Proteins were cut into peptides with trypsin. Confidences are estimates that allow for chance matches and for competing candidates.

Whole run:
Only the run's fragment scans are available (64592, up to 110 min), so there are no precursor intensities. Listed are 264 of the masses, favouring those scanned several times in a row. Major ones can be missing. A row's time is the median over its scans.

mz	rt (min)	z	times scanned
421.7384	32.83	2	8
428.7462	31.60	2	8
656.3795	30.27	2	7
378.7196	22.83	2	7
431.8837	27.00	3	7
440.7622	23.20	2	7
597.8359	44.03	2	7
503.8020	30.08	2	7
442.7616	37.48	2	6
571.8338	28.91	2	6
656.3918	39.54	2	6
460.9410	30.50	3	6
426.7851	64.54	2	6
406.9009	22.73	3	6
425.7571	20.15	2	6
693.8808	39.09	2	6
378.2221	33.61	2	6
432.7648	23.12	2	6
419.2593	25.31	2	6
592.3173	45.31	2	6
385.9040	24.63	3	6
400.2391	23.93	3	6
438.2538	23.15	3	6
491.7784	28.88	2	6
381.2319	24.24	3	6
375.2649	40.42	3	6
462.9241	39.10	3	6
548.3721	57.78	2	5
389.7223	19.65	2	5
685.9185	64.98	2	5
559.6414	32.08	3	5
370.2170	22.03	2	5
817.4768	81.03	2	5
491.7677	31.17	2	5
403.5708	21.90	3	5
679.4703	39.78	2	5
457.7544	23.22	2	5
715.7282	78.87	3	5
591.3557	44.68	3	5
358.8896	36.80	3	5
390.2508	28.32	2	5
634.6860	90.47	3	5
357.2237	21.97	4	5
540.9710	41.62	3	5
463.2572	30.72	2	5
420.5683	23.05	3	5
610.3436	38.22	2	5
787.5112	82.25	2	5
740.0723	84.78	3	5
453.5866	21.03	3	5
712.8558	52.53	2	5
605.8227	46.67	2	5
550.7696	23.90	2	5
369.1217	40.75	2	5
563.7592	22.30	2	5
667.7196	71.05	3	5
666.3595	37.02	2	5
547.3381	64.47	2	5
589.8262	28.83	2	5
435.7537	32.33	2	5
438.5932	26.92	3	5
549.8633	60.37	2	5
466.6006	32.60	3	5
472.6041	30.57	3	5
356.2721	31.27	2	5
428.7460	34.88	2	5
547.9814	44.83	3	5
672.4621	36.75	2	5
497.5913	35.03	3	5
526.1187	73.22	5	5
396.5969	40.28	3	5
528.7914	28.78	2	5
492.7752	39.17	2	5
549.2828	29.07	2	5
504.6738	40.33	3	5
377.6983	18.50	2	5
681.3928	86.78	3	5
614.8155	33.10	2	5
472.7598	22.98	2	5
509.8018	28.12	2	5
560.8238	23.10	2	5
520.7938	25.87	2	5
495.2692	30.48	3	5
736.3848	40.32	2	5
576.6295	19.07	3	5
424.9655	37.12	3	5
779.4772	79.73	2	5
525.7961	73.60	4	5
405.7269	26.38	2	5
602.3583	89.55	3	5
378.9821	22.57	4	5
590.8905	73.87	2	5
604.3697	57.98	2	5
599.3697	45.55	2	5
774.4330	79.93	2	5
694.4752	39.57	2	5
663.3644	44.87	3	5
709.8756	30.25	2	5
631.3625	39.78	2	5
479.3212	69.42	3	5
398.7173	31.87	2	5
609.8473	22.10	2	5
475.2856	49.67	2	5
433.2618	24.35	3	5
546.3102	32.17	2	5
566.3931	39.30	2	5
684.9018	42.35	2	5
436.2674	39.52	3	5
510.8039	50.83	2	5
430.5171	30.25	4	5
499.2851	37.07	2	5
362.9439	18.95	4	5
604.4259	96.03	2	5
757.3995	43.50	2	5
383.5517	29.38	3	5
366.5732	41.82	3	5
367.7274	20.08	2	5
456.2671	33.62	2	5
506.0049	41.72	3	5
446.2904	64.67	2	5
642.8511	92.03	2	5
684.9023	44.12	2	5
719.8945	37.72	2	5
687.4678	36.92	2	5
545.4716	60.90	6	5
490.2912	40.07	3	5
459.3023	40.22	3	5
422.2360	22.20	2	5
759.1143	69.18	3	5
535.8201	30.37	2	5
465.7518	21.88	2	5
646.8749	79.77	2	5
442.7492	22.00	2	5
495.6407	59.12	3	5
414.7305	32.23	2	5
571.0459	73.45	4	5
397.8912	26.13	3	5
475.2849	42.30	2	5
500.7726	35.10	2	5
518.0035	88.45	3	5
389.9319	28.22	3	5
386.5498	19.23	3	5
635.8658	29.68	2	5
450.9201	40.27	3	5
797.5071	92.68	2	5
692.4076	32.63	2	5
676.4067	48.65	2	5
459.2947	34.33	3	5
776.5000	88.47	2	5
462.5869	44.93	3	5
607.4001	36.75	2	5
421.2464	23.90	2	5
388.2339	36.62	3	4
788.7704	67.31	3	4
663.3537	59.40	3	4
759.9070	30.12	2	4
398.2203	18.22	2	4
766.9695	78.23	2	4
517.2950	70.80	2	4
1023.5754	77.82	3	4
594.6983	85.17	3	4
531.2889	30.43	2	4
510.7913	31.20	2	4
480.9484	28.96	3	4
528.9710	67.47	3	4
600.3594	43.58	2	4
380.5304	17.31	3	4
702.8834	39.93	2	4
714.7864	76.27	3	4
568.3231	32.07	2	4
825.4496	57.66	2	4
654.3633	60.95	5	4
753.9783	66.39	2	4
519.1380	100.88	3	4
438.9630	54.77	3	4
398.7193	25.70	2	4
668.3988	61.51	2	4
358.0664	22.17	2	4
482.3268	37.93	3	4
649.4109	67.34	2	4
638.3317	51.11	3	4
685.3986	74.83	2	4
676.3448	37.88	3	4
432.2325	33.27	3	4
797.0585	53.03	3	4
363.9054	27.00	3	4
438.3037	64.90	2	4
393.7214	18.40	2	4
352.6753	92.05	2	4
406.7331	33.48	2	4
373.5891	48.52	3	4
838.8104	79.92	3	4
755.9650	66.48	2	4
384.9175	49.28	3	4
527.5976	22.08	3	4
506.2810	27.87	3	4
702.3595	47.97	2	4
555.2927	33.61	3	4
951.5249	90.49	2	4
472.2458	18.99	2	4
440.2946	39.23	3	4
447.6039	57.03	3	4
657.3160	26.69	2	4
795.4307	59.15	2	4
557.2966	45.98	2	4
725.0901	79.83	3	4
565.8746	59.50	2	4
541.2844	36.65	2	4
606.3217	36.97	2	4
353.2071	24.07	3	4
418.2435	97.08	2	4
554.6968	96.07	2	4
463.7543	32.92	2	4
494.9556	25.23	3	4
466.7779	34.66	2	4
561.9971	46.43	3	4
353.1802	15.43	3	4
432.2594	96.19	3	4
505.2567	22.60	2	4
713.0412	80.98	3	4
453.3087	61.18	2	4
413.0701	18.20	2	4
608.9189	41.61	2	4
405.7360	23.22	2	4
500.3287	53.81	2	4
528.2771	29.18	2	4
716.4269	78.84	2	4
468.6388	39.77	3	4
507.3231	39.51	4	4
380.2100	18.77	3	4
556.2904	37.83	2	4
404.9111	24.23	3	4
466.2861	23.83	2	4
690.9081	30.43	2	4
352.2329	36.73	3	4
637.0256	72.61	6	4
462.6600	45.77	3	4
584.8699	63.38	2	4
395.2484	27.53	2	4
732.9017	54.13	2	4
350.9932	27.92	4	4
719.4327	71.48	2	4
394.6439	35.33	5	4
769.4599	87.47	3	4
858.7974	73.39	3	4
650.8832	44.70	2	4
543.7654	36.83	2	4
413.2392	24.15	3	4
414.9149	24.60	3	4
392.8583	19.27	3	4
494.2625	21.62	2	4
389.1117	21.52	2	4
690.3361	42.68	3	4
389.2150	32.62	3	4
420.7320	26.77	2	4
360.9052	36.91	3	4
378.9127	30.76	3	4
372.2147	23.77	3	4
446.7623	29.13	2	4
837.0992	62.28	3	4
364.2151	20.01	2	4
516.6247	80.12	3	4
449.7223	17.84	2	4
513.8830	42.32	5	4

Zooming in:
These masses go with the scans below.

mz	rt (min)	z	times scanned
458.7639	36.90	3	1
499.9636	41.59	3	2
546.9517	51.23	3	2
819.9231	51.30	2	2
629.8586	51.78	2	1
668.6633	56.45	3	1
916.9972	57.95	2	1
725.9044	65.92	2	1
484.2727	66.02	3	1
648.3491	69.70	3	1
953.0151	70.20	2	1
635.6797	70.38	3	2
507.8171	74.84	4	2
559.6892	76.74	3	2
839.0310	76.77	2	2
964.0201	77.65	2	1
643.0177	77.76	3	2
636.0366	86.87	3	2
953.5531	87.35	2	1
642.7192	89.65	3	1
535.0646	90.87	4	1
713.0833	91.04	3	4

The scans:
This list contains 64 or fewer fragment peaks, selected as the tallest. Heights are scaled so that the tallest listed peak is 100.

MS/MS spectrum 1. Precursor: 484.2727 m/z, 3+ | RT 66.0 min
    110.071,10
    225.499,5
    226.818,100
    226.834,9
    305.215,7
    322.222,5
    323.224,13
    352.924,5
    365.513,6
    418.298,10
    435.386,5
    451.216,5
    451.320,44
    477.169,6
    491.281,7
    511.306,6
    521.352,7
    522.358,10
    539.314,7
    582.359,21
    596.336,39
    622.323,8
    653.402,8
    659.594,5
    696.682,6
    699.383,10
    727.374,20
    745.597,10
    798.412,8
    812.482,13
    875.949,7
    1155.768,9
Peptide: (+304.21)-SFGMAAMK(+304.21)
ID confidence: 0.99
Peak labels:
    110.071,10 (n/a)
    225.499,5 (n/a)
    226.818,100 (n/a)
    226.834,9 (n/a)
    305.215,7 (cleaved tag)
    322.222,5 (n/a)
    323.224,13 (n/a)
    352.924,5 (n/a)
    365.513,6 (n/a)
    418.298,10 (n/a)
    435.386,5 (n/a)
    451.216,5 (n/a)
    451.320,44 (y1)
    477.169,6 (n/a)
    491.281,7 (n/a)
    511.306,6 (n/a)
    521.352,7 (n/a)
    522.358,10 (n/a)
    539.314,7 (b2)
    582.359,21 (y2)
    596.336,39 (b3)
    622.323,8 (n/a)
    653.402,8 (y3)
    659.594,5 (n/a)
    696.682,6 (n/a)
    699.383,10 (a4)
    727.374,20 (b4)
    745.597,10 (n/a)
    798.412,8 (b5)
    812.482,13 (n/a)
    875.949,7 (n/a)
    1155.768,9 (n/a)

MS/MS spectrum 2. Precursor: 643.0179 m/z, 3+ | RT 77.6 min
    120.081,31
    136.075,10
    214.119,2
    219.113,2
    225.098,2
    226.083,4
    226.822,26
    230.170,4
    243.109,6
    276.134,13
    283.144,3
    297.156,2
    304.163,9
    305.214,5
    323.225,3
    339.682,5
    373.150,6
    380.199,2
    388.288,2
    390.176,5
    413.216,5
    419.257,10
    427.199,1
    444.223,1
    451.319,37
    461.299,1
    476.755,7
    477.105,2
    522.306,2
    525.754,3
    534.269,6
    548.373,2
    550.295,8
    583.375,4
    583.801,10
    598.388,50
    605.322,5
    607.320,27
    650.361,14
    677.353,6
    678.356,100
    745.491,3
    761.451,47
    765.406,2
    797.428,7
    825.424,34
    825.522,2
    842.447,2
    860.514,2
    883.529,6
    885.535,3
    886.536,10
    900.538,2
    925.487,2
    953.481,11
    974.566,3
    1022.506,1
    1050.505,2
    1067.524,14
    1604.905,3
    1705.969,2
Peptide: (+304.21)-NMGAFQNVYFK(+304.21)
ID confidence: 0.99
Peak labels:
    120.081,31 (imm F)
    136.075,10 (imm Y)
    214.119,2 (int(NV))
    219.113,2 (int(AF))
    225.098,2 (n/a)
    226.083,4 (n/a)
    226.822,26 (n/a)
    230.170,4 (n/a)
    243.109,6 (int(QN))
    276.134,13 (int(FQ))
    283.144,3 (n/a)
    297.156,2 (n/a)
    304.163,9 (n/a)
    305.214,5 (cleaved tag)
    323.225,3 (n/a)
    339.682,5 (n/a)
    373.150,6 (n/a)
    380.199,2 (n/a)
    388.288,2 (n/a)
    390.176,5 (int(FQN))
    413.216,5 (n/a)
    419.257,10 (b1)
    427.199,1 (n/a)
    444.223,1 (n/a)
    451.319,37 (y1)
    461.299,1 (n/a)
    476.755,7 (n/a)
    477.105,2 (n/a)
    522.306,2 (a2)
    525.754,3 (n/a)
    534.269,6 (n/a)
    548.373,2 (n/a)
    550.295,8 (b2)
    583.375,4 (n/a)
    583.801,10 (n/a)
    598.388,50 (y2)
    605.322,5 (n/a)
    607.320,27 (b3)
    650.361,14 (a4)
    677.353,6 (n/a)
    678.356,100 (b4)
    745.491,3 (n/a)
    761.451,47 (y3)
    765.406,2 (n/a)
    797.428,7 (a5)
    825.424,34 (b5)
    825.522,2 (n/a)
    842.447,2 (n/a)
    860.514,2 (y4)
    883.529,6 (n/a)
    885.535,3 (n/a)
    886.536,10 (n/a)
    900.538,2 (n/a)
    925.487,2 (a6)
    953.481,11 (b6)
    974.566,3 (y5)
    1022.506,1 (n/a)
    1050.505,2 (b7-NH3)
    1067.524,14 (b7)
    1604.905,3 (n/a)
    1705.969,2 (n/a)

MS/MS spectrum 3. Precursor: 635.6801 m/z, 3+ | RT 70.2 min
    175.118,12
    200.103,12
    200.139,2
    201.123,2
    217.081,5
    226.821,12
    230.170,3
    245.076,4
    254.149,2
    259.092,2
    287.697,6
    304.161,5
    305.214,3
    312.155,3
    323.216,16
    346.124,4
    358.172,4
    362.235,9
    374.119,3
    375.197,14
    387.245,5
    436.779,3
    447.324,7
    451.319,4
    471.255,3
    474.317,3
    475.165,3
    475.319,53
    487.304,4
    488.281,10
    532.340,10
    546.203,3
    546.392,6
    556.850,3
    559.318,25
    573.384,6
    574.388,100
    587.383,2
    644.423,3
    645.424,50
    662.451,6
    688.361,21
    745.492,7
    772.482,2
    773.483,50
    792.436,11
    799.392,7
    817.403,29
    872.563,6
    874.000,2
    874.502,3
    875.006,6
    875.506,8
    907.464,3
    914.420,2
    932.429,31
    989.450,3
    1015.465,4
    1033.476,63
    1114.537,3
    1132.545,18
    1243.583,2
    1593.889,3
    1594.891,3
Peptide: (+304.21)-GLVAQVTDEEALAER
ID confidence: 0.99
Peak labels:
    175.118,12 (y1)
    200.103,12 (int(AQ))
    200.139,2 (n/a)
    201.123,2 (int(VT))
    217.081,5 (int(TD))
    226.821,12 (n/a)
    230.170,3 (n/a)
    245.076,4 (int(DE))
    254.149,2 (n/a)
    259.092,2 (int(EE))
    287.697,6 (n/a)
    304.161,5 (y2)
    305.214,3 (cleaved tag)
    312.155,3 (n/a)
    323.216,16 (n/a)
    346.124,4 (int(TDE))
    358.172,4 (y3-NH3)
    362.235,9 (b1)
    374.119,3 (int(DEE))
    375.197,14 (y3)
    387.245,5 (n/a)
    436.779,3 (n/a)
    447.324,7 (a2)
    451.319,4 (n/a)
    471.255,3 (y4-NH3)
    474.317,3 (n/a)
    475.165,3 (int(TDEE))
    475.319,53 (b2)
    487.304,4 (n/a)
    488.281,10 (y4)
    532.340,10 (n/a)
    546.203,3 (n/a)
    546.392,6 (a3)
    556.850,3 (n/a)
    559.318,25 (y5)
    573.384,6 (n/a)
    574.388,100 (b3)
    587.383,2 (n/a)
    644.423,3 (n/a)
    645.424,50 (b4)
    662.451,6 (n/a)
    688.361,21 (y6)
    745.492,7 (a5)
    772.482,2 (n/a)
    773.483,50 (b5)
    792.436,11 (n/a)
    799.392,7 (y7-H2O)
    817.403,29 (y7)
    872.563,6 (n/a)
    874.000,2 (n/a)
    874.502,3 (n/a)
    875.006,6 (n/a)
    875.506,8 (n/a)
    907.464,3 (n/a)
    914.420,2 (y8-H2O)
    932.429,31 (y8)
    989.450,3 (n/a)
    1015.465,4 (y9-H2O)
    1033.476,63 (y9)
    1114.537,3 (y10-H2O)
    1132.545,18 (y10)
    1243.583,2 (y11-NH3)
    1593.889,3 (n/a)
    1594.891,3 (n/a)

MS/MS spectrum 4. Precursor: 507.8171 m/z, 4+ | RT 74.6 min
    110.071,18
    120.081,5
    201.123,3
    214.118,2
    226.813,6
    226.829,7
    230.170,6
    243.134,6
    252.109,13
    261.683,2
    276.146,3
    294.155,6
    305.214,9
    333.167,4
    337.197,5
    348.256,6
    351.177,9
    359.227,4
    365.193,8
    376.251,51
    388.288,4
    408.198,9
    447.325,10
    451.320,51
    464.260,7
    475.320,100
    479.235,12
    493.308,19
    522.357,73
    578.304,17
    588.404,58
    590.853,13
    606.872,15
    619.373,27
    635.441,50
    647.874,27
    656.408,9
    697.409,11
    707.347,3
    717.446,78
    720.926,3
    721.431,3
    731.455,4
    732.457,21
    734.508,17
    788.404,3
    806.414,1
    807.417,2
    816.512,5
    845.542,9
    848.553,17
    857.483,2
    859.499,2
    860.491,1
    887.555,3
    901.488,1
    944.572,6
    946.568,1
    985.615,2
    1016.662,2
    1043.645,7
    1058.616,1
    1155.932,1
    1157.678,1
Peptide: (+304.21)-AVLEVAGVHNVLAK(+304.21)
ID confidence: 0.99
Peak labels:
    110.071,18 (imm H)
    120.081,5 (n/a)
    201.123,3 (n/a)
    214.118,2 (int(NV))
    226.813,6 (n/a)
    226.829,7 (n/a)
    230.170,6 (n/a)
    243.134,6 (int(LE))
    252.109,13 (int(HN))
    261.683,2 (y2(2+))
    276.146,3 (n/a)
    294.155,6 (int(GVH))
    305.214,9 (cleaved tag)
    333.167,4 (n/a)
    337.197,5 (n/a)
    348.256,6 (a1)
    351.177,9 (int(VHN))
    359.227,4 (n/a)
    365.193,8 (int(AGVH))
    376.251,51 (b1)
    388.288,4 (n/a)
    408.198,9 (int(GVHN))
    447.325,10 (a2)
    451.320,51 (y1)
    464.260,7 (int(HNVL))
    475.320,100 (b2)
    479.235,12 (n/a)
    493.308,19 (y6(2+))
    522.357,73 (y2)
    578.304,17 (n/a)
    588.404,58 (b3)
    590.853,13 (b9(2+))
    606.872,15 (y9(2+))
    619.373,27 (n/a)
    635.441,50 (y3)
    647.874,27 (b10(2+))
    656.408,9 (y10(2+))
    697.409,11 (b11(2+))
    707.347,3 (n/a)
    717.446,78 (b4)
    720.926,3 (y11(2+))
    721.431,3 (y11(2+)+i)
    731.455,4 (n/a)
    732.457,21 (n/a)
    734.508,17 (y4)
    788.404,3 (n/a)
    806.414,1 (n/a)
    807.417,2 (n/a)
    816.512,5 (b5)
    845.542,9 (n/a)
    848.553,17 (y5)
    857.483,2 (n/a)
    859.499,2 (n/a)
    860.491,1 (n/a)
    887.555,3 (b6)
    901.488,1 (n/a)
    944.572,6 (b7)
    946.568,1 (n/a)
    985.615,2 (y6)
    1016.662,2 (n/a)
    1043.645,7 (b8)
    1058.616,1 (n/a)
    1155.932,1 (n/a)
    1157.678,1 (n/a)

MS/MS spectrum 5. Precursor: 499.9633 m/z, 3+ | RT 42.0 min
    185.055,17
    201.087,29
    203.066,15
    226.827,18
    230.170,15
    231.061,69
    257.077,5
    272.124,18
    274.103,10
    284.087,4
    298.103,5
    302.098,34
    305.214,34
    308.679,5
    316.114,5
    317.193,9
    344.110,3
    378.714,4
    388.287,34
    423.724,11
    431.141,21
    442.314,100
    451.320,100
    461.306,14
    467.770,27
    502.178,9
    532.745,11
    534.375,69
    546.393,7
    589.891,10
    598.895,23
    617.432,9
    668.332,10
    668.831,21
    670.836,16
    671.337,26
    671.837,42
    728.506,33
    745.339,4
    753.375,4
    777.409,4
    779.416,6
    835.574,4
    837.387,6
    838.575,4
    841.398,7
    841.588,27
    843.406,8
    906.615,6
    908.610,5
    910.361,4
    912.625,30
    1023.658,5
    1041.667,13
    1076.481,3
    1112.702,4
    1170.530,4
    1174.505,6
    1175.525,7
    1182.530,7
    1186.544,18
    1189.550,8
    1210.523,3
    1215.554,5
Peptide: DDAEALK(+304.21)K(+304.21)
ID confidence: 0.99
Peak labels:
    185.055,17 (n/a)
    201.087,29 (int(AE))
    203.066,15 (a2)
    226.827,18 (n/a)
    230.170,15 (n/a)
    231.061,69 (b2)
    257.077,5 (n/a)
    272.124,18 (int(AEA))
    274.103,10 (a3)
    284.087,4 (b3-H2O)
    298.103,5 (int(DAE-H2O))
    302.098,34 (b3)
    305.214,34 (cleaved tag)
    308.679,5 (n/a)
    316.114,5 (int(DAE))
    317.193,9 (n/a)
    344.110,3 (n/a)
    378.714,4 (n/a)
    388.287,34 (n/a)
    423.724,11 (n/a)
    431.141,21 (b4)
    442.314,100 (y2(2+))
    451.320,100 (y1)
    461.306,14 (n/a)
    467.770,27 (n/a)
    502.178,9 (b5)
    532.745,11 (n/a)
    534.375,69 (y4(2+))
    546.393,7 (int(LK(+304.21)))
    589.891,10 (y5-H2O(2+))
    598.895,23 (y5(2+))
    617.432,9 (int(ALK(+304.21)))
    668.332,10 (n/a)
    668.831,21 (n/a)
    670.836,16 (n/a)
    671.337,26 (n/a)
    671.837,42 (n/a)
    728.506,33 (n/a)
    745.339,4 (n/a)
    753.375,4 (n/a)
    777.409,4 (n/a)
    779.416,6 (n/a)
    835.574,4 (n/a)
    837.387,6 (n/a)
    838.575,4 (n/a)
    841.398,7 (n/a)
    841.588,27 (n/a)
    843.406,8 (n/a)
    906.615,6 (n/a)
    908.610,5 (n/a)
    910.361,4 (n/a)
    912.625,30 (n/a)
    1023.658,5 (n/a)
    1041.667,13 (n/a)
    1076.481,3 (n/a)
    1112.702,4 (n/a)
    1170.530,4 (n/a)
    1174.505,6 (n/a)
    1175.525,7 (n/a)
    1182.530,7 (n/a)
    1186.544,18 (n/a)
    1189.550,8 (n/a)
    1210.523,3 (n/a)
    1215.554,5 (n/a)

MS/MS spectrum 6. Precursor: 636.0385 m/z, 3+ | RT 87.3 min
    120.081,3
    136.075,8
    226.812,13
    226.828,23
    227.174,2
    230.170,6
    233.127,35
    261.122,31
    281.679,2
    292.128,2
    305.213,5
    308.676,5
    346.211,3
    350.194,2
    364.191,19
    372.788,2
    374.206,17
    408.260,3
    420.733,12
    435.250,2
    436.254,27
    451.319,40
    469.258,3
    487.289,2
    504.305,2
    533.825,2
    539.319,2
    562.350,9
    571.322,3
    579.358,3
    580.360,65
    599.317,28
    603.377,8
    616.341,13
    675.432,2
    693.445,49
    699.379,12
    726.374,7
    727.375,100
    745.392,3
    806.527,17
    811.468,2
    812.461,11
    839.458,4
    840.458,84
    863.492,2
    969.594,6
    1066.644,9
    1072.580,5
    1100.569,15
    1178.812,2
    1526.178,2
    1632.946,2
Peptide: (+304.21)-MYQLPYLLEK(+304.21)
ID confidence: 0.99
Peak labels:
    120.081,3 (n/a)
    136.075,8 (imm Y)
    226.812,13 (n/a)
    226.828,23 (n/a)
    227.174,2 (int(LL))
    230.170,6 (n/a)
    233.127,35 (int(PY-CO))
    261.122,31 (int(PY))
    281.679,2 (y2-H2O(2+))
    292.128,2 (int(YQ))
    305.213,5 (cleaved tag)
    308.676,5 (n/a)
    346.211,3 (n/a)
    350.194,2 (n/a)
    364.191,19 (n/a)
    372.788,2 (n/a)
    374.206,17 (int(LPY))
    408.260,3 (a1)
    420.733,12 (n/a)
    435.250,2 (n/a)
    436.254,27 (b1)
    451.319,40 (y1)
    469.258,3 (n/a)
    487.289,2 (int(LPYL))
    504.305,2 (n/a)
    533.825,2 (y6(2+))
    539.319,2 (n/a)
    562.350,9 (y2-H2O)
    571.322,3 (a2)
    579.358,3 (n/a)
    580.360,65 (y2)
    599.317,28 (b2)
    603.377,8 (n/a)
    616.341,13 (n/a)
    675.432,2 (y3-H2O)
    693.445,49 (y3)
    699.379,12 (a3)
    726.374,7 (n/a)
    727.375,100 (b3)
    745.392,3 (n/a)
    806.527,17 (y4)
    811.468,2 (n/a)
    812.461,11 (a4)
    839.458,4 (n/a)
    840.458,84 (b4)
    863.492,2 (n/a)
    969.594,6 (y5)
    1066.644,9 (y6)
    1072.580,5 (a6)
    1100.569,15 (b6)
    1178.812,2 (n/a)
    1526.178,2 (n/a)
    1632.946,2 (n/a)

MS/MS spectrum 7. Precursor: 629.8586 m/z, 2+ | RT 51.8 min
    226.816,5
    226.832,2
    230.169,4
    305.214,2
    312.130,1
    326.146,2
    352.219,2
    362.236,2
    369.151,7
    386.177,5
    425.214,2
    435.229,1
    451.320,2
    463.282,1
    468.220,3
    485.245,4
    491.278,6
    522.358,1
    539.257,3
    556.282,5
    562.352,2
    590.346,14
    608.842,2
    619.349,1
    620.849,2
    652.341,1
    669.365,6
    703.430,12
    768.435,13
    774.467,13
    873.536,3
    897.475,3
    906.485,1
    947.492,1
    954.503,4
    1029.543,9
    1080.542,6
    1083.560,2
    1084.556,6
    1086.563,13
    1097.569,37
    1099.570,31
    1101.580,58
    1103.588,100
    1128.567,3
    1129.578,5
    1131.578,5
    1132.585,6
Peptide: (+304.21)-GEVLAVGN(-17.03)GR
ID confidence: 0.70
Peak labels:
    226.816,5 (n/a)
    226.832,2 (n/a)
    230.169,4 (n/a)
    305.214,2 (cleaved tag)
    312.130,1 (y3-NH3)
    326.146,2 (n/a)
    352.219,2 (n/a)
    362.236,2 (b1)
    369.151,7 (y4-NH3)
    386.177,5 (y4)
    425.214,2 (n/a)
    435.229,1 (n/a)
    451.320,2 (n/a)
    463.282,1 (a2)
    468.220,3 (y5-NH3)
    485.245,4 (y5)
    491.278,6 (b2)
    522.358,1 (n/a)
    539.257,3 (y6-NH3)
    556.282,5 (y6)
    562.352,2 (a3)
    590.346,14 (b3)
    608.842,2 (n/a)
    619.349,1 (n/a)
    620.849,2 (precursor-H2O(2+))
    652.341,1 (y7-NH3)
    669.365,6 (y7)
    703.430,12 (b4)
    768.435,13 (y8)
    774.467,13 (b5)
    873.536,3 (b6)
    897.475,3 (y9)
    906.485,1 (n/a)
    947.492,1 (n/a)
    954.503,4 (n/a)
    1029.543,9 (n/a)
    1080.542,6 (n/a)
    1083.560,2 (n/a)
    1084.556,6 (n/a)
    1086.563,13 (n/a)
    1097.569,37 (n/a)
    1099.570,31 (n/a)
    1101.580,58 (n/a)
    1103.588,100 (n/a)
    1128.567,3 (n/a)
    1129.578,5 (n/a)
    1131.578,5 (n/a)
    1132.585,6 (n/a)

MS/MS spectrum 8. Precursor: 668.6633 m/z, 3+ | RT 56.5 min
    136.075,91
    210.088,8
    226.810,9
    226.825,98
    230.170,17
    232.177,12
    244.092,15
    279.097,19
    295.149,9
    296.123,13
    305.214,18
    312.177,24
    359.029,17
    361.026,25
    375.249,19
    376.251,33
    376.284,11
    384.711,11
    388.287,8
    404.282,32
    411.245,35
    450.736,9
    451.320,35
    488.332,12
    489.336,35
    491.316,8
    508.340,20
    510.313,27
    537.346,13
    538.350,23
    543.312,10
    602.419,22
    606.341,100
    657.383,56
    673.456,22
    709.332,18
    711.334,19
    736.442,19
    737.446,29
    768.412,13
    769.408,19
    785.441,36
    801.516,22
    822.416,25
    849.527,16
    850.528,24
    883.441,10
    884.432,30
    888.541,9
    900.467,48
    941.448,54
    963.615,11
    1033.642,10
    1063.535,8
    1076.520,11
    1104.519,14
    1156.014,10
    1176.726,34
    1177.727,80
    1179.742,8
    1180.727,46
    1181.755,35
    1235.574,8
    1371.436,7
Peptide: (+304.21)-VSDYDGYN(+0.98)QFVVHR
ID confidence: 0.98
Peak labels:
    136.075,91 (imm Y)
    210.088,8 (n/a)
    226.810,9 (n/a)
    226.825,98 (n/a)
    230.170,17 (n/a)
    232.177,12 (n/a)
    244.092,15 (int(N(+0.98)Q))
    279.097,19 (int(DY))
    295.149,9 (y2-NH3)
    296.123,13 (n/a)
    305.214,18 (cleaved tag)
    312.177,24 (y2)
    359.029,17 (n/a)
    361.026,25 (n/a)
    375.249,19 (n/a)
    376.251,33 (n/a)
    376.284,11 (a1)
    384.711,11 (y6-NH3(2+))
    388.287,8 (n/a)
    404.282,32 (b1)
    411.245,35 (y3)
    450.736,9 (y7(2+))
    451.320,35 (n/a)
    488.332,12 (n/a)
    489.336,35 (n/a)
    491.316,8 (b2)
    508.340,20 (n/a)
    510.313,27 (y4)
    537.346,13 (n/a)
    538.350,23 (n/a)
    543.312,10 (n/a)
    602.419,22 (n/a)
    606.341,100 (b3)
    657.383,56 (y5)
    673.456,22 (n/a)
    709.332,18 (n/a)
    711.334,19 (n/a)
    736.442,19 (n/a)
    737.446,29 (n/a)
    768.412,13 (y6-NH3)
    769.408,19 (b4)
    785.441,36 (y6)
    801.516,22 (n/a)
    822.416,25 (n/a)
    849.527,16 (n/a)
    850.528,24 (n/a)
    883.441,10 (y7-NH3)
    884.432,30 (b5)
    888.541,9 (n/a)
    900.467,48 (y7)
    941.448,54 (b6)
    963.615,11 (n/a)
    1033.642,10 (n/a)
    1063.535,8 (y8)
    1076.520,11 (a7)
    1104.519,14 (b7)
    1156.014,10 (n/a)
    1176.726,34 (n/a)
    1177.727,80 (n/a)
    1179.742,8 (n/a)
    1180.727,46 (n/a)
    1181.755,35 (n/a)
    1235.574,8 (y10)
    1371.436,7 (n/a)

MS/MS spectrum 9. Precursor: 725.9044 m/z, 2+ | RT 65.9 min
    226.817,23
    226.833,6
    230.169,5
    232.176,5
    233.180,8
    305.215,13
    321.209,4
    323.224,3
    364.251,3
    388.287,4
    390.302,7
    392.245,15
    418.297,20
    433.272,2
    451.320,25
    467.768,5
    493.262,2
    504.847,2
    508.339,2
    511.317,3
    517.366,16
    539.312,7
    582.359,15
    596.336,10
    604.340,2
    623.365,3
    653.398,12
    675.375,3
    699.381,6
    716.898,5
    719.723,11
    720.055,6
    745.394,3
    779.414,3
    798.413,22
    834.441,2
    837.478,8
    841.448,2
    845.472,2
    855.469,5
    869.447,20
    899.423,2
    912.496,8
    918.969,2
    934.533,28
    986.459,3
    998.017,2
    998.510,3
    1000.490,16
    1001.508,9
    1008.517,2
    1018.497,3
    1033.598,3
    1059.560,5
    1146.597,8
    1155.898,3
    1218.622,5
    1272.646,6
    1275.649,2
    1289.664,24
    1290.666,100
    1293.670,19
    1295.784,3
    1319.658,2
The same neutral mass as scan 1, at another charge and at about the same time. Recurring here: that scan's b2, b3, b5, y1, y2 and y3.
Peptide: (+304.21)-SFGMAAMK(+304.21)
ID confidence: 0.99
Peak labels:
    226.817,23 (n/a)
    226.833,6 (n/a)
    230.169,5 (n/a)
    232.176,5 (n/a)
    233.180,8 (n/a)
    305.215,13 (cleaved tag)
    321.209,4 (n/a)
    323.224,3 (n/a)
    364.251,3 (a1)
    388.287,4 (n/a)
    390.302,7 (n/a)
    392.245,15 (b1)
    418.297,20 (n/a)
    433.272,2 (n/a)
    451.320,25 (y1)
    467.768,5 (n/a)
    493.262,2 (n/a)
    504.847,2 (n/a)
    508.339,2 (n/a)
    511.317,3 (a2)
    517.366,16 (n/a)
    539.312,7 (b2)
    582.359,15 (y2)
    596.336,10 (b3)
    604.340,2 (n/a)
    623.365,3 (n/a)
    653.398,12 (y3)
    675.375,3 (n/a)
    699.381,6 (n/a)
    716.898,5 (precursor-H2O(2+))
    719.723,11 (n/a)
    720.055,6 (n/a)
    745.394,3 (n/a)
    779.414,3 (n/a)
    798.413,22 (b5)
    834.441,2 (n/a)
    837.478,8 (n/a)
    841.448,2 (n/a)
    845.472,2 (n/a)
    855.469,5 (y5)
    869.447,20 (b6)
    899.423,2 (n/a)
    912.496,8 (y6)
    918.969,2 (n/a)
    934.533,28 (n/a)
    986.459,3 (n/a)
    998.017,2 (n/a)
    998.510,3 (n/a)
    1000.490,16 (b7)
    1001.508,9 (n/a)
    1008.517,2 (n/a)
    1018.497,3 (n/a)
    1033.598,3 (n/a)
    1059.560,5 (y7)
    1146.597,8 (n/a)
    1155.898,3 (n/a)
    1218.622,5 (n/a)
    1272.646,6 (n/a)
    1275.649,2 (n/a)
    1289.664,24 (n/a)
    1290.666,100 (n/a)
    1293.670,19 (n/a)
    1295.784,3 (n/a)
    1319.658,2 (n/a)

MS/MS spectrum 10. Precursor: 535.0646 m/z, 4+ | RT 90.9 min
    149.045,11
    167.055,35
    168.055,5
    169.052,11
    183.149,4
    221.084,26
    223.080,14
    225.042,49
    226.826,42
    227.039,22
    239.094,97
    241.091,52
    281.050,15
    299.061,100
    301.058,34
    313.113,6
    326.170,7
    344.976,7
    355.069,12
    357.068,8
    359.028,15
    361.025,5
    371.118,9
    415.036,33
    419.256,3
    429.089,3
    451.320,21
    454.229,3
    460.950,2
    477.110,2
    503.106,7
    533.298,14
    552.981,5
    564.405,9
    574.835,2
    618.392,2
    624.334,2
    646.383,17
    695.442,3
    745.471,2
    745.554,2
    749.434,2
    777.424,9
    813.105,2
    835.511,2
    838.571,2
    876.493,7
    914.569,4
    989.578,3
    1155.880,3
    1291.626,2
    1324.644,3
Peptide: (+304.21)-GGNLMVLPLDQMLK(+304.21)
ID confidence: 0.90
Peak labels:
    149.045,11 (n/a)
    167.055,35 (n/a)
    168.055,5 (n/a)
    169.052,11 (n/a)
    183.149,4 (n/a)
    221.084,26 (n/a)
    223.080,14 (n/a)
    225.042,49 (n/a)
    226.826,42 (n/a)
    227.039,22 (n/a)
    239.094,97 (n/a)
    241.091,52 (n/a)
    281.050,15 (n/a)
    299.061,100 (n/a)
    301.058,34 (n/a)
    313.113,6 (n/a)
    326.170,7 (n/a)
    344.976,7 (n/a)
    355.069,12 (n/a)
    357.068,8 (n/a)
    359.028,15 (n/a)
    361.025,5 (n/a)
    371.118,9 (n/a)
    415.036,33 (n/a)
    419.256,3 (b2)
    429.089,3 (n/a)
    451.320,21 (y1)
    454.229,3 (n/a)
    460.950,2 (n/a)
    477.110,2 (n/a)
    503.106,7 (n/a)
    533.298,14 (b3)
    552.981,5 (n/a)
    564.405,9 (y2)
    574.835,2 (y7(2+))
    618.392,2 (a4)
    624.334,2 (n/a)
    646.383,17 (b4)
    695.442,3 (y3)
    745.471,2 (n/a)
    745.554,2 (n/a)
    749.434,2 (a5)
    777.424,9 (b5)
    813.105,2 (n/a)
    835.511,2 (n/a)
    838.571,2 (n/a)
    876.493,7 (b6)
    914.569,4 (n/a)
    989.578,3 (b7)
    1155.880,3 (n/a)
    1291.626,2 (n/a)
    1324.644,3 (n/a)

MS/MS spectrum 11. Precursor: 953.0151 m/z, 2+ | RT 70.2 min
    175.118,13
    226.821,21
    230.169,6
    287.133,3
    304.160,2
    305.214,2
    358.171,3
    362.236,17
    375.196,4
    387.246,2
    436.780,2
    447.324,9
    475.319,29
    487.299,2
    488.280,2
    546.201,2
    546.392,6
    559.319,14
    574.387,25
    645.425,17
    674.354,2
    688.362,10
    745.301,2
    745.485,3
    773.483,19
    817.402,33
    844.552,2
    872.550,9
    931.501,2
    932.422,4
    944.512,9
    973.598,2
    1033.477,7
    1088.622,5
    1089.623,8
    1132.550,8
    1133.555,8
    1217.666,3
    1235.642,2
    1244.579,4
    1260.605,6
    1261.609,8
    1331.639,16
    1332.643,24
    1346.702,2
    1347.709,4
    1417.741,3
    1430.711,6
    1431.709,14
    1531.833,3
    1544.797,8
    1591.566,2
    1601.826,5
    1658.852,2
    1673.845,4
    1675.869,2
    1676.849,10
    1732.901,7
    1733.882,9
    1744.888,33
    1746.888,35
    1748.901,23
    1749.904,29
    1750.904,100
The same neutral mass as scan 3, at another charge and at about the same time. Shared peaks include that scan's y3, y4, y5, y6, y7, y8, y9 and y10.
Peptide: (+304.21)-GLVAQVTDEEALAER
ID confidence: 0.99
Peak labels:
    175.118,13 (y1)
    226.821,21 (n/a)
    230.169,6 (n/a)
    287.133,3 (y2-NH3)
    304.160,2 (y2)
    305.214,2 (cleaved tag)
    358.171,3 (y3-NH3)
    362.236,17 (b1)
    375.196,4 (y3)
    387.246,2 (n/a)
    436.780,2 (n/a)
    447.324,9 (a2)
    475.319,29 (b2)
    487.299,2 (n/a)
    488.280,2 (y4)
    546.201,2 (n/a)
    546.392,6 (a3)
    559.319,14 (y5)
    574.387,25 (b3)
    645.425,17 (b4)
    674.354,2 (n/a)
    688.362,10 (y6)
    745.301,2 (n/a)
    745.485,3 (a5)
    773.483,19 (b5)
    817.402,33 (y7)
    844.552,2 (a6)
    872.550,9 (b6)
    931.501,2 (n/a)
    932.422,4 (y8)
    944.512,9 (n/a)
    973.598,2 (b7)
    1033.477,7 (y9)
    1088.622,5 (b8)
    1089.623,8 (n/a)
    1132.550,8 (y10)
    1133.555,8 (y10+i)
    1217.666,3 (b9)
    1235.642,2 (n/a)
    1244.579,4 (n/a)
    1260.605,6 (y11)
    1261.609,8 (y11+i)
    1331.639,16 (y12)
    1332.643,24 (y12+i)
    1346.702,2 (b10)
    1347.709,4 (n/a)
    1417.741,3 (b11)
    1430.711,6 (y13)
    1431.709,14 (n/a)
    1531.833,3 (n/a)
    1544.797,8 (n/a)
    1591.566,2 (n/a)
    1601.826,5 (n/a)
    1658.852,2 (n/a)
    1673.845,4 (n/a)
    1675.869,2 (n/a)
    1676.849,10 (n/a)
    1732.901,7 (n/a)
    1733.882,9 (n/a)
    1744.888,33 (n/a)
    1746.888,35 (n/a)
    1748.901,23 (n/a)
    1749.904,29 (n/a)
    1750.904,100 (n/a)

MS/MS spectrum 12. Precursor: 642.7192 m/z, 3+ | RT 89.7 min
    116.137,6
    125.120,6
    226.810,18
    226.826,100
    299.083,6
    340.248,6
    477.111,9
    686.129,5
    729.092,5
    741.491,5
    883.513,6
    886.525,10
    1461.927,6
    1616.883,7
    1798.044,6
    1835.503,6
Peptide: none found

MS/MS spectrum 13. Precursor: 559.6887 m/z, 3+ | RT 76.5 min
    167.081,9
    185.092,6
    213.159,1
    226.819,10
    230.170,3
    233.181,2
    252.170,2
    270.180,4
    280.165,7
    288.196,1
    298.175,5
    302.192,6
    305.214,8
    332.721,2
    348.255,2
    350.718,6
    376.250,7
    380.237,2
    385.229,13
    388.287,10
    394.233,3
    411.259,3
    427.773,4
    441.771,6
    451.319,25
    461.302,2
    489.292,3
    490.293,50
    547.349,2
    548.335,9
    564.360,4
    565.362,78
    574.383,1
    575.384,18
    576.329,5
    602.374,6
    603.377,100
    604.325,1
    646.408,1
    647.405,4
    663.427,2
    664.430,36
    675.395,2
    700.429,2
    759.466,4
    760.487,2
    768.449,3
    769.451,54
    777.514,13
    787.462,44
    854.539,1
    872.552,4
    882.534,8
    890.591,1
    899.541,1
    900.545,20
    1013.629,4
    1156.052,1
Peptide: (+304.21)-ANIPSILVNK(+304.21)
ID confidence: 0.50
Not ruled out: (+304.21)-ANIPSIIVNK(+304.21) 0.50
The sequence fits with Ile and with Leu.
Peak labels for the leading candidate:
    167.081,9 (int(PS-H2O))
    185.092,6 (int(PS))
    213.159,1 (int(LV))
    226.819,10 (n/a)
    230.170,3 (n/a)
    233.181,2 (n/a)
    252.170,2 (n/a)
    270.180,4 (n/a)
    280.165,7 (int(IPS-H2O))
    288.196,1 (n/a)
    298.175,5 (int(IPS))
    302.192,6 (n/a)
    305.214,8 (cleaved tag)
    332.721,2 (y3(2+))
    348.255,2 (a1)
    350.718,6 (n/a)
    376.250,7 (b1)
    380.237,2 (n/a)
    385.229,13 (n/a)
    388.287,10 (n/a)
    394.233,3 (n/a)
    411.259,3 (int(IPSI))
    427.773,4 (n/a)
    441.771,6 (n/a)
    451.319,25 (y1)
    461.302,2 (n/a)
    489.292,3 (n/a)
    490.293,50 (b2)
    547.349,2 (y2-H2O)
    548.335,9 (y2-NH3)
    564.360,4 (n/a)
    565.362,78 (y2)
    574.383,1 (n/a)
    575.384,18 (a3)
    576.329,5 (n/a)
    602.374,6 (n/a)
    603.377,100 (b3)
    604.325,1 (n/a)
    646.408,1 (n/a)
    647.405,4 (y3-NH3)
    663.427,2 (n/a)
    664.430,36 (y3)
    675.395,2 (n/a)
    700.429,2 (b4)
    759.466,4 (a5)
    760.487,2 (y4-NH3)
    768.449,3 (n/a)
    769.451,54 (b5-H2O)
    777.514,13 (y4)
    787.462,44 (b5)
    854.539,1 (n/a)
    872.552,4 (a6)
    882.534,8 (b6-H2O)
    890.591,1 (y5)
    899.541,1 (n/a)
    900.545,20 (b6)
    1013.629,4 (b7)
    1156.052,1 (n/a)

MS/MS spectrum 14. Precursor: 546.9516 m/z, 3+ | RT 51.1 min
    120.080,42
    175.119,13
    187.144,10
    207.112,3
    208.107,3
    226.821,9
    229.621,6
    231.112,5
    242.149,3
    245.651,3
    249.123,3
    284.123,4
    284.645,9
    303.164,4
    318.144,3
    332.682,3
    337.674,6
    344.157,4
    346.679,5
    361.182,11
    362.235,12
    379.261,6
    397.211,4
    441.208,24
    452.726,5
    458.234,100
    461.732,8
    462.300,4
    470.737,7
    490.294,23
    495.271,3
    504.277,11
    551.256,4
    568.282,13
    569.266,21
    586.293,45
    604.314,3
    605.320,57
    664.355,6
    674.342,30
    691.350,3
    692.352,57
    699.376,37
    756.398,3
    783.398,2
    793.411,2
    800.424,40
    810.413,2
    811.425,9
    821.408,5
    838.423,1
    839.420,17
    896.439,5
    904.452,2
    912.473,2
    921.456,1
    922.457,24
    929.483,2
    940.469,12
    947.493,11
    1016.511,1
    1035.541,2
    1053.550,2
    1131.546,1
Peptide: (+304.21)-GQDSFTIQPGER
ID confidence: 0.99
Peak labels:
    120.080,42 (imm F)
    175.119,13 (y1)
    187.144,10 (n/a)
    207.112,3 (n/a)
    208.107,3 (n/a)
    226.821,9 (n/a)
    229.621,6 (y4(2+))
    231.112,5 (int(FT-H2O))
    242.149,3 (int(IQ))
    245.651,3 (n/a)
    249.123,3 (int(FT))
    284.123,4 (int(PGE))
    284.645,9 (y5-H2O(2+))
    303.164,4 (n/a)
    318.144,3 (n/a)
    332.682,3 (n/a)
    337.674,6 (n/a)
    344.157,4 (y3-NH3)
    346.679,5 (n/a)
    361.182,11 (y3)
    362.235,12 (b1)
    379.261,6 (n/a)
    397.211,4 (n/a)
    441.208,24 (y4-NH3)
    452.726,5 (n/a)
    458.234,100 (y4)
    461.732,8 (n/a)
    462.300,4 (a2)
    470.737,7 (n/a)
    490.294,23 (b2)
    495.271,3 (n/a)
    504.277,11 (n/a)
    551.256,4 (n/a)
    568.282,13 (y5-H2O)
    569.266,21 (y5-NH3)
    586.293,45 (y5)
    604.314,3 (n/a)
    605.320,57 (b3)
    664.355,6 (a4)
    674.342,30 (b4-H2O)
    691.350,3 (n/a)
    692.352,57 (b4)
    699.376,37 (y6)
    756.398,3 (n/a)
    783.398,2 (y7-NH3)
    793.411,2 (n/a)
    800.424,40 (y7)
    810.413,2 (n/a)
    811.425,9 (a5)
    821.408,5 (b5-H2O)
    838.423,1 (n/a)
    839.420,17 (b5)
    896.439,5 (n/a)
    904.452,2 (n/a)
    912.473,2 (a6)
    921.456,1 (n/a)
    922.457,24 (b6-H2O)
    929.483,2 (y8-H2O)
    940.469,12 (b6)
    947.493,11 (y8)
    1016.511,1 (y9-H2O)
    1035.541,2 (b7-H2O)
    1053.550,2 (b7)
    1131.546,1 (y10-H2O)

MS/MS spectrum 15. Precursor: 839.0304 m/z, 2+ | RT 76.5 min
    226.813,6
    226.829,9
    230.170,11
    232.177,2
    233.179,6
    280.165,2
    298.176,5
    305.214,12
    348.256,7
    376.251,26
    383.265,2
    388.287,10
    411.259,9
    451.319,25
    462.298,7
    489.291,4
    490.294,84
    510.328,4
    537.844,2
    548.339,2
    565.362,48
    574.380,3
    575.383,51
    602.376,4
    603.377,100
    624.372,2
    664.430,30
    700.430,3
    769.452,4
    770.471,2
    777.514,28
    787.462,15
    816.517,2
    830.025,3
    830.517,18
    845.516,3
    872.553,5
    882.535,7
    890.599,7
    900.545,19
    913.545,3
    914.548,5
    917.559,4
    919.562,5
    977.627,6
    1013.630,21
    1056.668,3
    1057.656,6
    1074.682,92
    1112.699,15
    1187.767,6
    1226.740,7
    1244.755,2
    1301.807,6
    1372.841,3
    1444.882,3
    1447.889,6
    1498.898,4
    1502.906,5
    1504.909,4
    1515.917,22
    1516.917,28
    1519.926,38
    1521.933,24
Peptide: (+304.21)-ANIPSILVNK(+304.21)
ID confidence: 0.50
Not ruled out: (+304.21)-ANIPSIIVNK(+304.21) 0.50
The sequence fits with Ile and with Leu.
Peak labels for the leading candidate:
    226.813,6 (n/a)
    226.829,9 (n/a)
    230.170,11 (n/a)
    232.177,2 (n/a)
    233.179,6 (n/a)
    280.165,2 (int(IPS-H2O))
    298.176,5 (int(IPS))
    305.214,12 (cleaved tag)
    348.256,7 (a1)
    376.251,26 (b1)
    383.265,2 (n/a)
    388.287,10 (n/a)
    411.259,9 (int(IPSI))
    451.319,25 (y1)
    462.298,7 (a2)
    489.291,4 (n/a)
    490.294,84 (b2)
    510.328,4 (int(PSILV))
    537.844,2 (y7(2+))
    548.339,2 (y2-NH3)
    565.362,48 (y2)
    574.380,3 (n/a)
    575.383,51 (a3)
    602.376,4 (n/a)
    603.377,100 (b3)
    624.372,2 (int(PSILVN))
    664.430,30 (y3)
    700.430,3 (b4)
    769.452,4 (b5-H2O)
    770.471,2 (n/a)
    777.514,28 (y4)
    787.462,15 (b5)
    816.517,2 (n/a)
    830.025,3 (precursor-H2O(2+))
    830.517,18 (precursor-NH3(2+))
    845.516,3 (n/a)
    872.553,5 (a6)
    882.535,7 (b6-H2O)
    890.599,7 (y5)
    900.545,19 (b6)
    913.545,3 (n/a)
    914.548,5 (n/a)
    917.559,4 (n/a)
    919.562,5 (n/a)
    977.627,6 (y6)
    1013.630,21 (b7)
    1056.668,3 (y7-H2O)
    1057.656,6 (y7-NH3)
    1074.682,92 (y7)
    1112.699,15 (b8)
    1187.767,6 (y8)
    1226.740,7 (b9)
    1244.755,2 (n/a)
    1301.807,6 (y9)
    1372.841,3 (n/a)
    1444.882,3 (n/a)
    1447.889,6 (n/a)
    1498.898,4 (n/a)
    1502.906,5 (n/a)
    1504.909,4 (n/a)
    1515.917,22 (n/a)
    1516.917,28 (n/a)
    1519.926,38 (n/a)
    1521.933,24 (n/a)

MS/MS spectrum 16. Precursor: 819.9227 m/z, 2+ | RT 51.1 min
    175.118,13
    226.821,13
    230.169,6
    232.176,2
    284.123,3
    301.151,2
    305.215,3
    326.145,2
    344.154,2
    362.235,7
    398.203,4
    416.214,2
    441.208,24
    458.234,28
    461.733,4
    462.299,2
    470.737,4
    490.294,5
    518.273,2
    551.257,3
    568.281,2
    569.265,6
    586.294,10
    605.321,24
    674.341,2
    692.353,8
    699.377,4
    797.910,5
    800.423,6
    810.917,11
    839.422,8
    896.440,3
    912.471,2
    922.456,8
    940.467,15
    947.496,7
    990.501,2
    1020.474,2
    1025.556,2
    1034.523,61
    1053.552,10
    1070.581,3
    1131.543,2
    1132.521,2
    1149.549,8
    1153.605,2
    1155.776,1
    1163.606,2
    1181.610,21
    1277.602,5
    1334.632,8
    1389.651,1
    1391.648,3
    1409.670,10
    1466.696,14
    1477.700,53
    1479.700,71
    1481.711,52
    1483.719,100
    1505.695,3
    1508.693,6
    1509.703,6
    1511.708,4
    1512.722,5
Same neutral mass as scan 14, in a different charge state and at about the same time. Recurring here: scan 14's b6, b7, y1, y4, y5, y6, y7 and y8.
Peptide: (+304.21)-GQDSFTIQPGER
ID confidence: 0.99
Peak labels:
    175.118,13 (y1)
    226.821,13 (n/a)
    230.169,6 (n/a)
    232.176,2 (n/a)
    284.123,3 (int(PGE))
    301.151,2 (n/a)
    305.215,3 (cleaved tag)
    326.145,2 (n/a)
    344.154,2 (y3-NH3)
    362.235,7 (b1)
    398.203,4 (n/a)
    416.214,2 (n/a)
    441.208,24 (y4-NH3)
    458.234,28 (y4)
    461.733,4 (n/a)
    462.299,2 (a2)
    470.737,4 (n/a)
    490.294,5 (b2)
    518.273,2 (n/a)
    551.257,3 (n/a)
    568.281,2 (y5-H2O)
    569.265,6 (y5-NH3)
    586.294,10 (y5)
    605.321,24 (b3)
    674.341,2 (b4-H2O)
    692.353,8 (b4)
    699.377,4 (y6)
    797.910,5 (n/a)
    800.423,6 (y7)
    810.917,11 (precursor-H2O(2+))
    839.422,8 (b5)
    896.440,3 (n/a)
    912.471,2 (a6)
    922.456,8 (b6-H2O)
    940.467,15 (b6)
    947.496,7 (y8)
    990.501,2 (n/a)
    1020.474,2 (n/a)
    1025.556,2 (a7)
    1034.523,61 (y9)
    1053.552,10 (b7)
    1070.581,3 (n/a)
    1131.543,2 (y10-H2O)
    1132.521,2 (y10-NH3)
    1149.549,8 (y10)
    1153.605,2 (n/a)
    1155.776,1 (n/a)
    1163.606,2 (b8-H2O)
    1181.610,21 (b8)
    1277.602,5 (y11)
    1334.632,8 (n/a)
    1389.651,1 (n/a)
    1391.648,3 (n/a)
    1409.670,10 (n/a)
    1466.696,14 (n/a)
    1477.700,53 (n/a)
    1479.700,71 (n/a)
    1481.711,52 (n/a)
    1483.719,100 (n/a)
    1505.695,3 (n/a)
    1508.693,6 (n/a)
    1509.703,6 (n/a)
    1511.708,4 (n/a)
    1512.722,5 (n/a)

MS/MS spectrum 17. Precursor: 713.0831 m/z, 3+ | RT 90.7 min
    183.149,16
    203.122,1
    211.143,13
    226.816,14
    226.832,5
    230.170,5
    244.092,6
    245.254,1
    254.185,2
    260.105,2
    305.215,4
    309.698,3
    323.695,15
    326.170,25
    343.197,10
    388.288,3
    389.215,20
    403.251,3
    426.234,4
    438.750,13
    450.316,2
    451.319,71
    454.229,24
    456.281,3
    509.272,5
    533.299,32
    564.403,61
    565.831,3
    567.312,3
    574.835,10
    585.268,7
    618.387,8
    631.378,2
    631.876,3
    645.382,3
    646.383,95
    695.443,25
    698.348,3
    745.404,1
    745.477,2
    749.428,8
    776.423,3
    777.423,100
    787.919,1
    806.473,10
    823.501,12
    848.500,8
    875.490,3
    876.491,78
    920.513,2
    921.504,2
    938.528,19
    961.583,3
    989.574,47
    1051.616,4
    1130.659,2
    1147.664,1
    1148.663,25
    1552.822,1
Same neutral mass as scan 10, in a different charge state and at about the same time. The peaks in common include that scan's b4, b5, b6, b7, y1, y2, y3 and y7(2+).
Peptide: (+304.21)-GGNLMVLPLDQMLK(+304.21)
ID confidence: 0.99
Peak labels:
    183.149,16 (int(LP-CO))
    203.122,1 (n/a)
    211.143,13 (int(LP))
    226.816,14 (n/a)
    226.832,5 (n/a)
    230.170,5 (n/a)
    244.092,6 (int(DQ))
    245.254,1 (n/a)
    254.185,2 (n/a)
    260.105,2 (int(QM))
    305.215,4 (cleaved tag)
    309.698,3 (n/a)
    323.695,15 (n/a)
    326.170,25 (int(PLD))
    343.197,10 (n/a)
    388.288,3 (n/a)
    389.215,20 (n/a)
    403.251,3 (n/a)
    426.234,4 (n/a)
    438.750,13 (n/a)
    450.316,2 (n/a)
    451.319,71 (y1)
    454.229,24 (int(PLDQ))
    456.281,3 (n/a)
    509.272,5 (n/a)
    533.299,32 (b3)
    564.403,61 (y2)
    565.831,3 (y7-H2O(2+))
    567.312,3 (n/a)
    574.835,10 (y7(2+))
    585.268,7 (int(PLDQM))
    618.387,8 (a4)
    631.378,2 (y8(2+))
    631.876,3 (y8(2+)+i)
    645.382,3 (n/a)
    646.383,95 (b4)
    695.443,25 (y3)
    698.348,3 (int(PLDQML))
    745.404,1 (n/a)
    745.477,2 (n/a)
    749.428,8 (a5)
    776.423,3 (n/a)
    777.423,100 (b5)
    787.919,1 (n/a)
    806.473,10 (y4-NH3)
    823.501,12 (y4)
    848.500,8 (a6)
    875.490,3 (n/a)
    876.491,78 (b6)
    920.513,2 (y5-H2O)
    921.504,2 (y5-NH3)
    938.528,19 (y5)
    961.583,3 (a7)
    989.574,47 (b7)
    1051.616,4 (y6)
    1130.659,2 (y7-H2O)
    1147.664,1 (n/a)
    1148.663,25 (y7)
    1552.822,1 (n/a)

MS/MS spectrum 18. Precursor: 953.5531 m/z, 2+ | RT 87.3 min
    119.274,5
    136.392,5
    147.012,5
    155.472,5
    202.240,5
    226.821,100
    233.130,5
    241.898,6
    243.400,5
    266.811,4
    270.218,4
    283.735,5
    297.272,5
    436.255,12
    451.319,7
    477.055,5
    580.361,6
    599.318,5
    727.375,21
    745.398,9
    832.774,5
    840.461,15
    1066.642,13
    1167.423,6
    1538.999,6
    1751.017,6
Same neutral mass as scan 6, in a different charge state and at about the same time. Recurring here: that scan's b1, b2, b3, b4, y1, y2 and y6.
Peptide: (+304.21)-MYQLPYLLEK(+304.21)
ID confidence: 0.99
Peak labels:
    119.274,5 (n/a)
    136.392,5 (n/a)
    147.012,5 (n/a)
    155.472,5 (n/a)
    202.240,5 (n/a)
    226.821,100 (n/a)
    233.130,5 (n/a)
    241.898,6 (n/a)
    243.400,5 (n/a)
    266.811,4 (n/a)
    270.218,4 (n/a)
    283.735,5 (n/a)
    297.272,5 (n/a)
    436.255,12 (b1)
    451.319,7 (y1)
    477.055,5 (n/a)
    580.361,6 (y2)
    599.318,5 (b2)
    727.375,21 (b3)
    745.398,9 (n/a)
    832.774,5 (n/a)
    840.461,15 (b4)
    1066.642,13 (y6)
    1167.423,6 (n/a)
    1538.999,6 (n/a)
    1751.017,6 (n/a)

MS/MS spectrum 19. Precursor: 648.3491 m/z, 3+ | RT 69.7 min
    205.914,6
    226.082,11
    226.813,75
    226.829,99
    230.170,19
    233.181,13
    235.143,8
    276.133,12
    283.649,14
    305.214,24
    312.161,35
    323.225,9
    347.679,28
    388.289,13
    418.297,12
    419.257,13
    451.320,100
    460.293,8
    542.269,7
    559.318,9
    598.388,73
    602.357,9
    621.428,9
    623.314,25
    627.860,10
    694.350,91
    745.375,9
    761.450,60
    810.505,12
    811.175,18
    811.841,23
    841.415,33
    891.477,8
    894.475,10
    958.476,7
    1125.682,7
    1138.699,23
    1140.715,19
Compared with scan 2, this peptide measures about 15.99 Da heavier. Shared peaks include scan 2's b1, y1, y2 and y3. Shifted by that mass: that scan's b3 to 623.314, b4 to 694.350, b5 to 841.415.
Peptide: (+304.21)-NM(+15.99)GAFQNVYFK(+304.21)
ID confidence: 0.99
Peak labels:
    205.914,6 (n/a)
    226.082,11 (n/a)
    226.813,75 (n/a)
    226.829,99 (n/a)
    230.170,19 (n/a)
    233.181,13 (n/a)
    235.143,8 (n/a)
    276.133,12 (int(FQ))
    283.649,14 (n/a)
    305.214,24 (cleaved tag)
    312.161,35 (n/a)
    323.225,9 (n/a)
    347.679,28 (n/a)
    388.289,13 (n/a)
    418.297,12 (n/a)
    419.257,13 (b1)
    451.320,100 (y1)
    460.293,8 (n/a)
    542.269,7 (n/a)
    559.318,9 (b3-CH4SO)
    598.388,73 (y2)
    602.357,9 (n/a)
    621.428,9 (n/a)
    623.314,25 (b3)
    627.860,10 (n/a)
    694.350,91 (b4)
    745.375,9 (n/a)
    761.450,60 (y3)
    810.505,12 (n/a)
    811.175,18 (n/a)
    811.841,23 (n/a)
    841.415,33 (b5)
    891.477,8 (n/a)
    894.475,10 (n/a)
    958.476,7 (n/a)
    1125.682,7 (n/a)
    1138.699,23 (n/a)
    1140.715,19 (n/a)

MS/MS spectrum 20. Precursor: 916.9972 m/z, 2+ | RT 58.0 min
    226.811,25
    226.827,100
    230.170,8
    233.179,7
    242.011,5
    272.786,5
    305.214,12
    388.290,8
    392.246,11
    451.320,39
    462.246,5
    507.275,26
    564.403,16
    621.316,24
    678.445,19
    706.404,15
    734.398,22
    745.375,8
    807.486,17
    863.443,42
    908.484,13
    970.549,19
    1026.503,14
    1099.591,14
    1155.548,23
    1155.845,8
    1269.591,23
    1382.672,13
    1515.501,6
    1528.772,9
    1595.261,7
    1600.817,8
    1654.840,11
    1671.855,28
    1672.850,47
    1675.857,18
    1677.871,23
Peptide: (+304.21)-SDNIEYENLK(+304.21)
ID confidence: 0.99
Peak labels:
    226.811,25 (n/a)
    226.827,100 (n/a)
    230.170,8 (n/a)
    233.179,7 (n/a)
    242.011,5 (n/a)
    272.786,5 (n/a)
    305.214,12 (cleaved tag)
    388.290,8 (n/a)
    392.246,11 (b1)
    451.320,39 (y1)
    462.246,5 (n/a)
    507.275,26 (b2)
    564.403,16 (y2)
    621.316,24 (b3)
    678.445,19 (y3)
    706.404,15 (a4)
    734.398,22 (b4)
    745.375,8 (n/a)
    807.486,17 (y4)
    863.443,42 (b5)
    908.484,13 (precursor-NH3(2+))
    970.549,19 (y5)
    1026.503,14 (b6)
    1099.591,14 (y6)
    1155.548,23 (b7)
    1155.845,8 (n/a)
    1269.591,23 (b8)
    1382.672,13 (b9)
    1515.501,6 (n/a)
    1528.772,9 (n/a)
    1595.261,7 (n/a)
    1600.817,8 (n/a)
    1654.840,11 (n/a)
    1671.855,28 (n/a)
    1672.850,47 (n/a)
    1675.857,18 (n/a)
    1677.871,23 (n/a)

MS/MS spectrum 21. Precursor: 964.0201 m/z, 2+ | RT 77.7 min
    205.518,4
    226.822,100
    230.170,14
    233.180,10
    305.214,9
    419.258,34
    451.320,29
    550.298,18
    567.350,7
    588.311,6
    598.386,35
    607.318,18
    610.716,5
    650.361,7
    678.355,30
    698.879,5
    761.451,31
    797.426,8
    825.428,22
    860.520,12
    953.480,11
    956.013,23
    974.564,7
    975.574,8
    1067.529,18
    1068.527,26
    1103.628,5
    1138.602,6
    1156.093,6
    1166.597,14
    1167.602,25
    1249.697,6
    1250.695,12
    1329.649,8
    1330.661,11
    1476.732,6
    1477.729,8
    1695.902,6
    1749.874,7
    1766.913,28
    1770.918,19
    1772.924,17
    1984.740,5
Same neutral mass as scan 2, in a different charge state and at about the same time. Recurring here: scan 2's b5, b6, b7, y1, y2, y3, y4 and y5.
Peptide: (+304.21)-NMGAFQNVYFK(+304.21)
ID confidence: 0.99
Peak labels:
    205.518,4 (n/a)
    226.822,100 (n/a)
    230.170,14 (n/a)
    233.180,10 (n/a)
    305.214,9 (cleaved tag)
    419.258,34 (b1)
    451.320,29 (y1)
    550.298,18 (b2)
    567.350,7 (n/a)
    588.311,6 (n/a)
    598.386,35 (y2)
    607.318,18 (b3)
    610.716,5 (n/a)
    650.361,7 (a4)
    678.355,30 (b4)
    698.879,5 (n/a)
    761.451,31 (y3)
    797.426,8 (a5)
    825.428,22 (b5)
    860.520,12 (y4)
    953.480,11 (b6)
    956.013,23 (n/a)
    974.564,7 (y5)
    975.574,8 (y5+i)
    1067.529,18 (b7)
    1068.527,26 (n/a)
    1103.628,5 (n/a)
    1138.602,6 (a8)
    1156.093,6 (n/a)
    1166.597,14 (b8)
    1167.602,25 (n/a)
    1249.697,6 (y7)
    1250.695,12 (n/a)
    1329.649,8 (b9)
    1330.661,11 (b9+i)
    1476.732,6 (b10)
    1477.729,8 (b10+i)
    1695.902,6 (n/a)
    1749.874,7 (n/a)
    1766.913,28 (n/a)
    1770.918,19 (n/a)
    1772.924,17 (n/a)
    1984.740,5 (n/a)

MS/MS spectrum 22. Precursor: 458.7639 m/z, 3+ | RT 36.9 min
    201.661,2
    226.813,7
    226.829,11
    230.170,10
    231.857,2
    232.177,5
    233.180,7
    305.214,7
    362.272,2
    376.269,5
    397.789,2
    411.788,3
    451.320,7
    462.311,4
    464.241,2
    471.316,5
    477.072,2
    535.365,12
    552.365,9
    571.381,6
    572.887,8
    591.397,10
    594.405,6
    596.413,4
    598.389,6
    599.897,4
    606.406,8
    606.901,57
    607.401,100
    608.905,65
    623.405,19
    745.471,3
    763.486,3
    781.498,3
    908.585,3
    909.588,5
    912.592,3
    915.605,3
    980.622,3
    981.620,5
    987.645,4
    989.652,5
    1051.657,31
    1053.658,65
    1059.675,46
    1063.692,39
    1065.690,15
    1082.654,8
Peptide: none found

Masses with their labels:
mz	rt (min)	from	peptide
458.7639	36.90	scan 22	unknown
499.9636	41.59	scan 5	DDAEALK(+304.21)K(+304.21)
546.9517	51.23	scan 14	(+304.21)-GQDSFTIQPGER
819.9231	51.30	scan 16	(+304.21)-GQDSFTIQPGER
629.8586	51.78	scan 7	(+304.21)-GEVLAVGN(-17.03)GR (uncertain)
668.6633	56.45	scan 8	(+304.21)-VSDYDGYN(+0.98)QFVVHR
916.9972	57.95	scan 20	(+304.21)-SDNIEYENLK(+304.21)
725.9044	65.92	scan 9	(+304.21)-SFGMAAMK(+304.21)
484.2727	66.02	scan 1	(+304.21)-SFGMAAMK(+304.21)
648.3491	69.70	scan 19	(+304.21)-NM(+15.99)GAFQNVYFK(+304.21)
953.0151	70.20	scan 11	(+304.21)-GLVAQVTDEEALAER
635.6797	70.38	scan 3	(+304.21)-GLVAQVTDEEALAER
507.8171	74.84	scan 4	(+304.21)-AVLEVAGVHNVLAK(+304.21)
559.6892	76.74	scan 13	(+304.21)-ANIPSILVNK(+304.21) (I or L uncertain)
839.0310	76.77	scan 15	(+304.21)-ANIPSILVNK(+304.21) (I or L uncertain)
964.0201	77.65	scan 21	(+304.21)-NMGAFQNVYFK(+304.21)
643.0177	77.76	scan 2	(+304.21)-NMGAFQNVYFK(+304.21)
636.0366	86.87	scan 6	(+304.21)-MYQLPYLLEK(+304.21)
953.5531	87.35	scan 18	(+304.21)-MYQLPYLLEK(+304.21)
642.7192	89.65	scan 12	unknown
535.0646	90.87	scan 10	(+304.21)-GGNLMVLPLDQMLK(+304.21)
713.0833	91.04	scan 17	(+304.21)-GGNLMVLPLDQMLK(+304.21)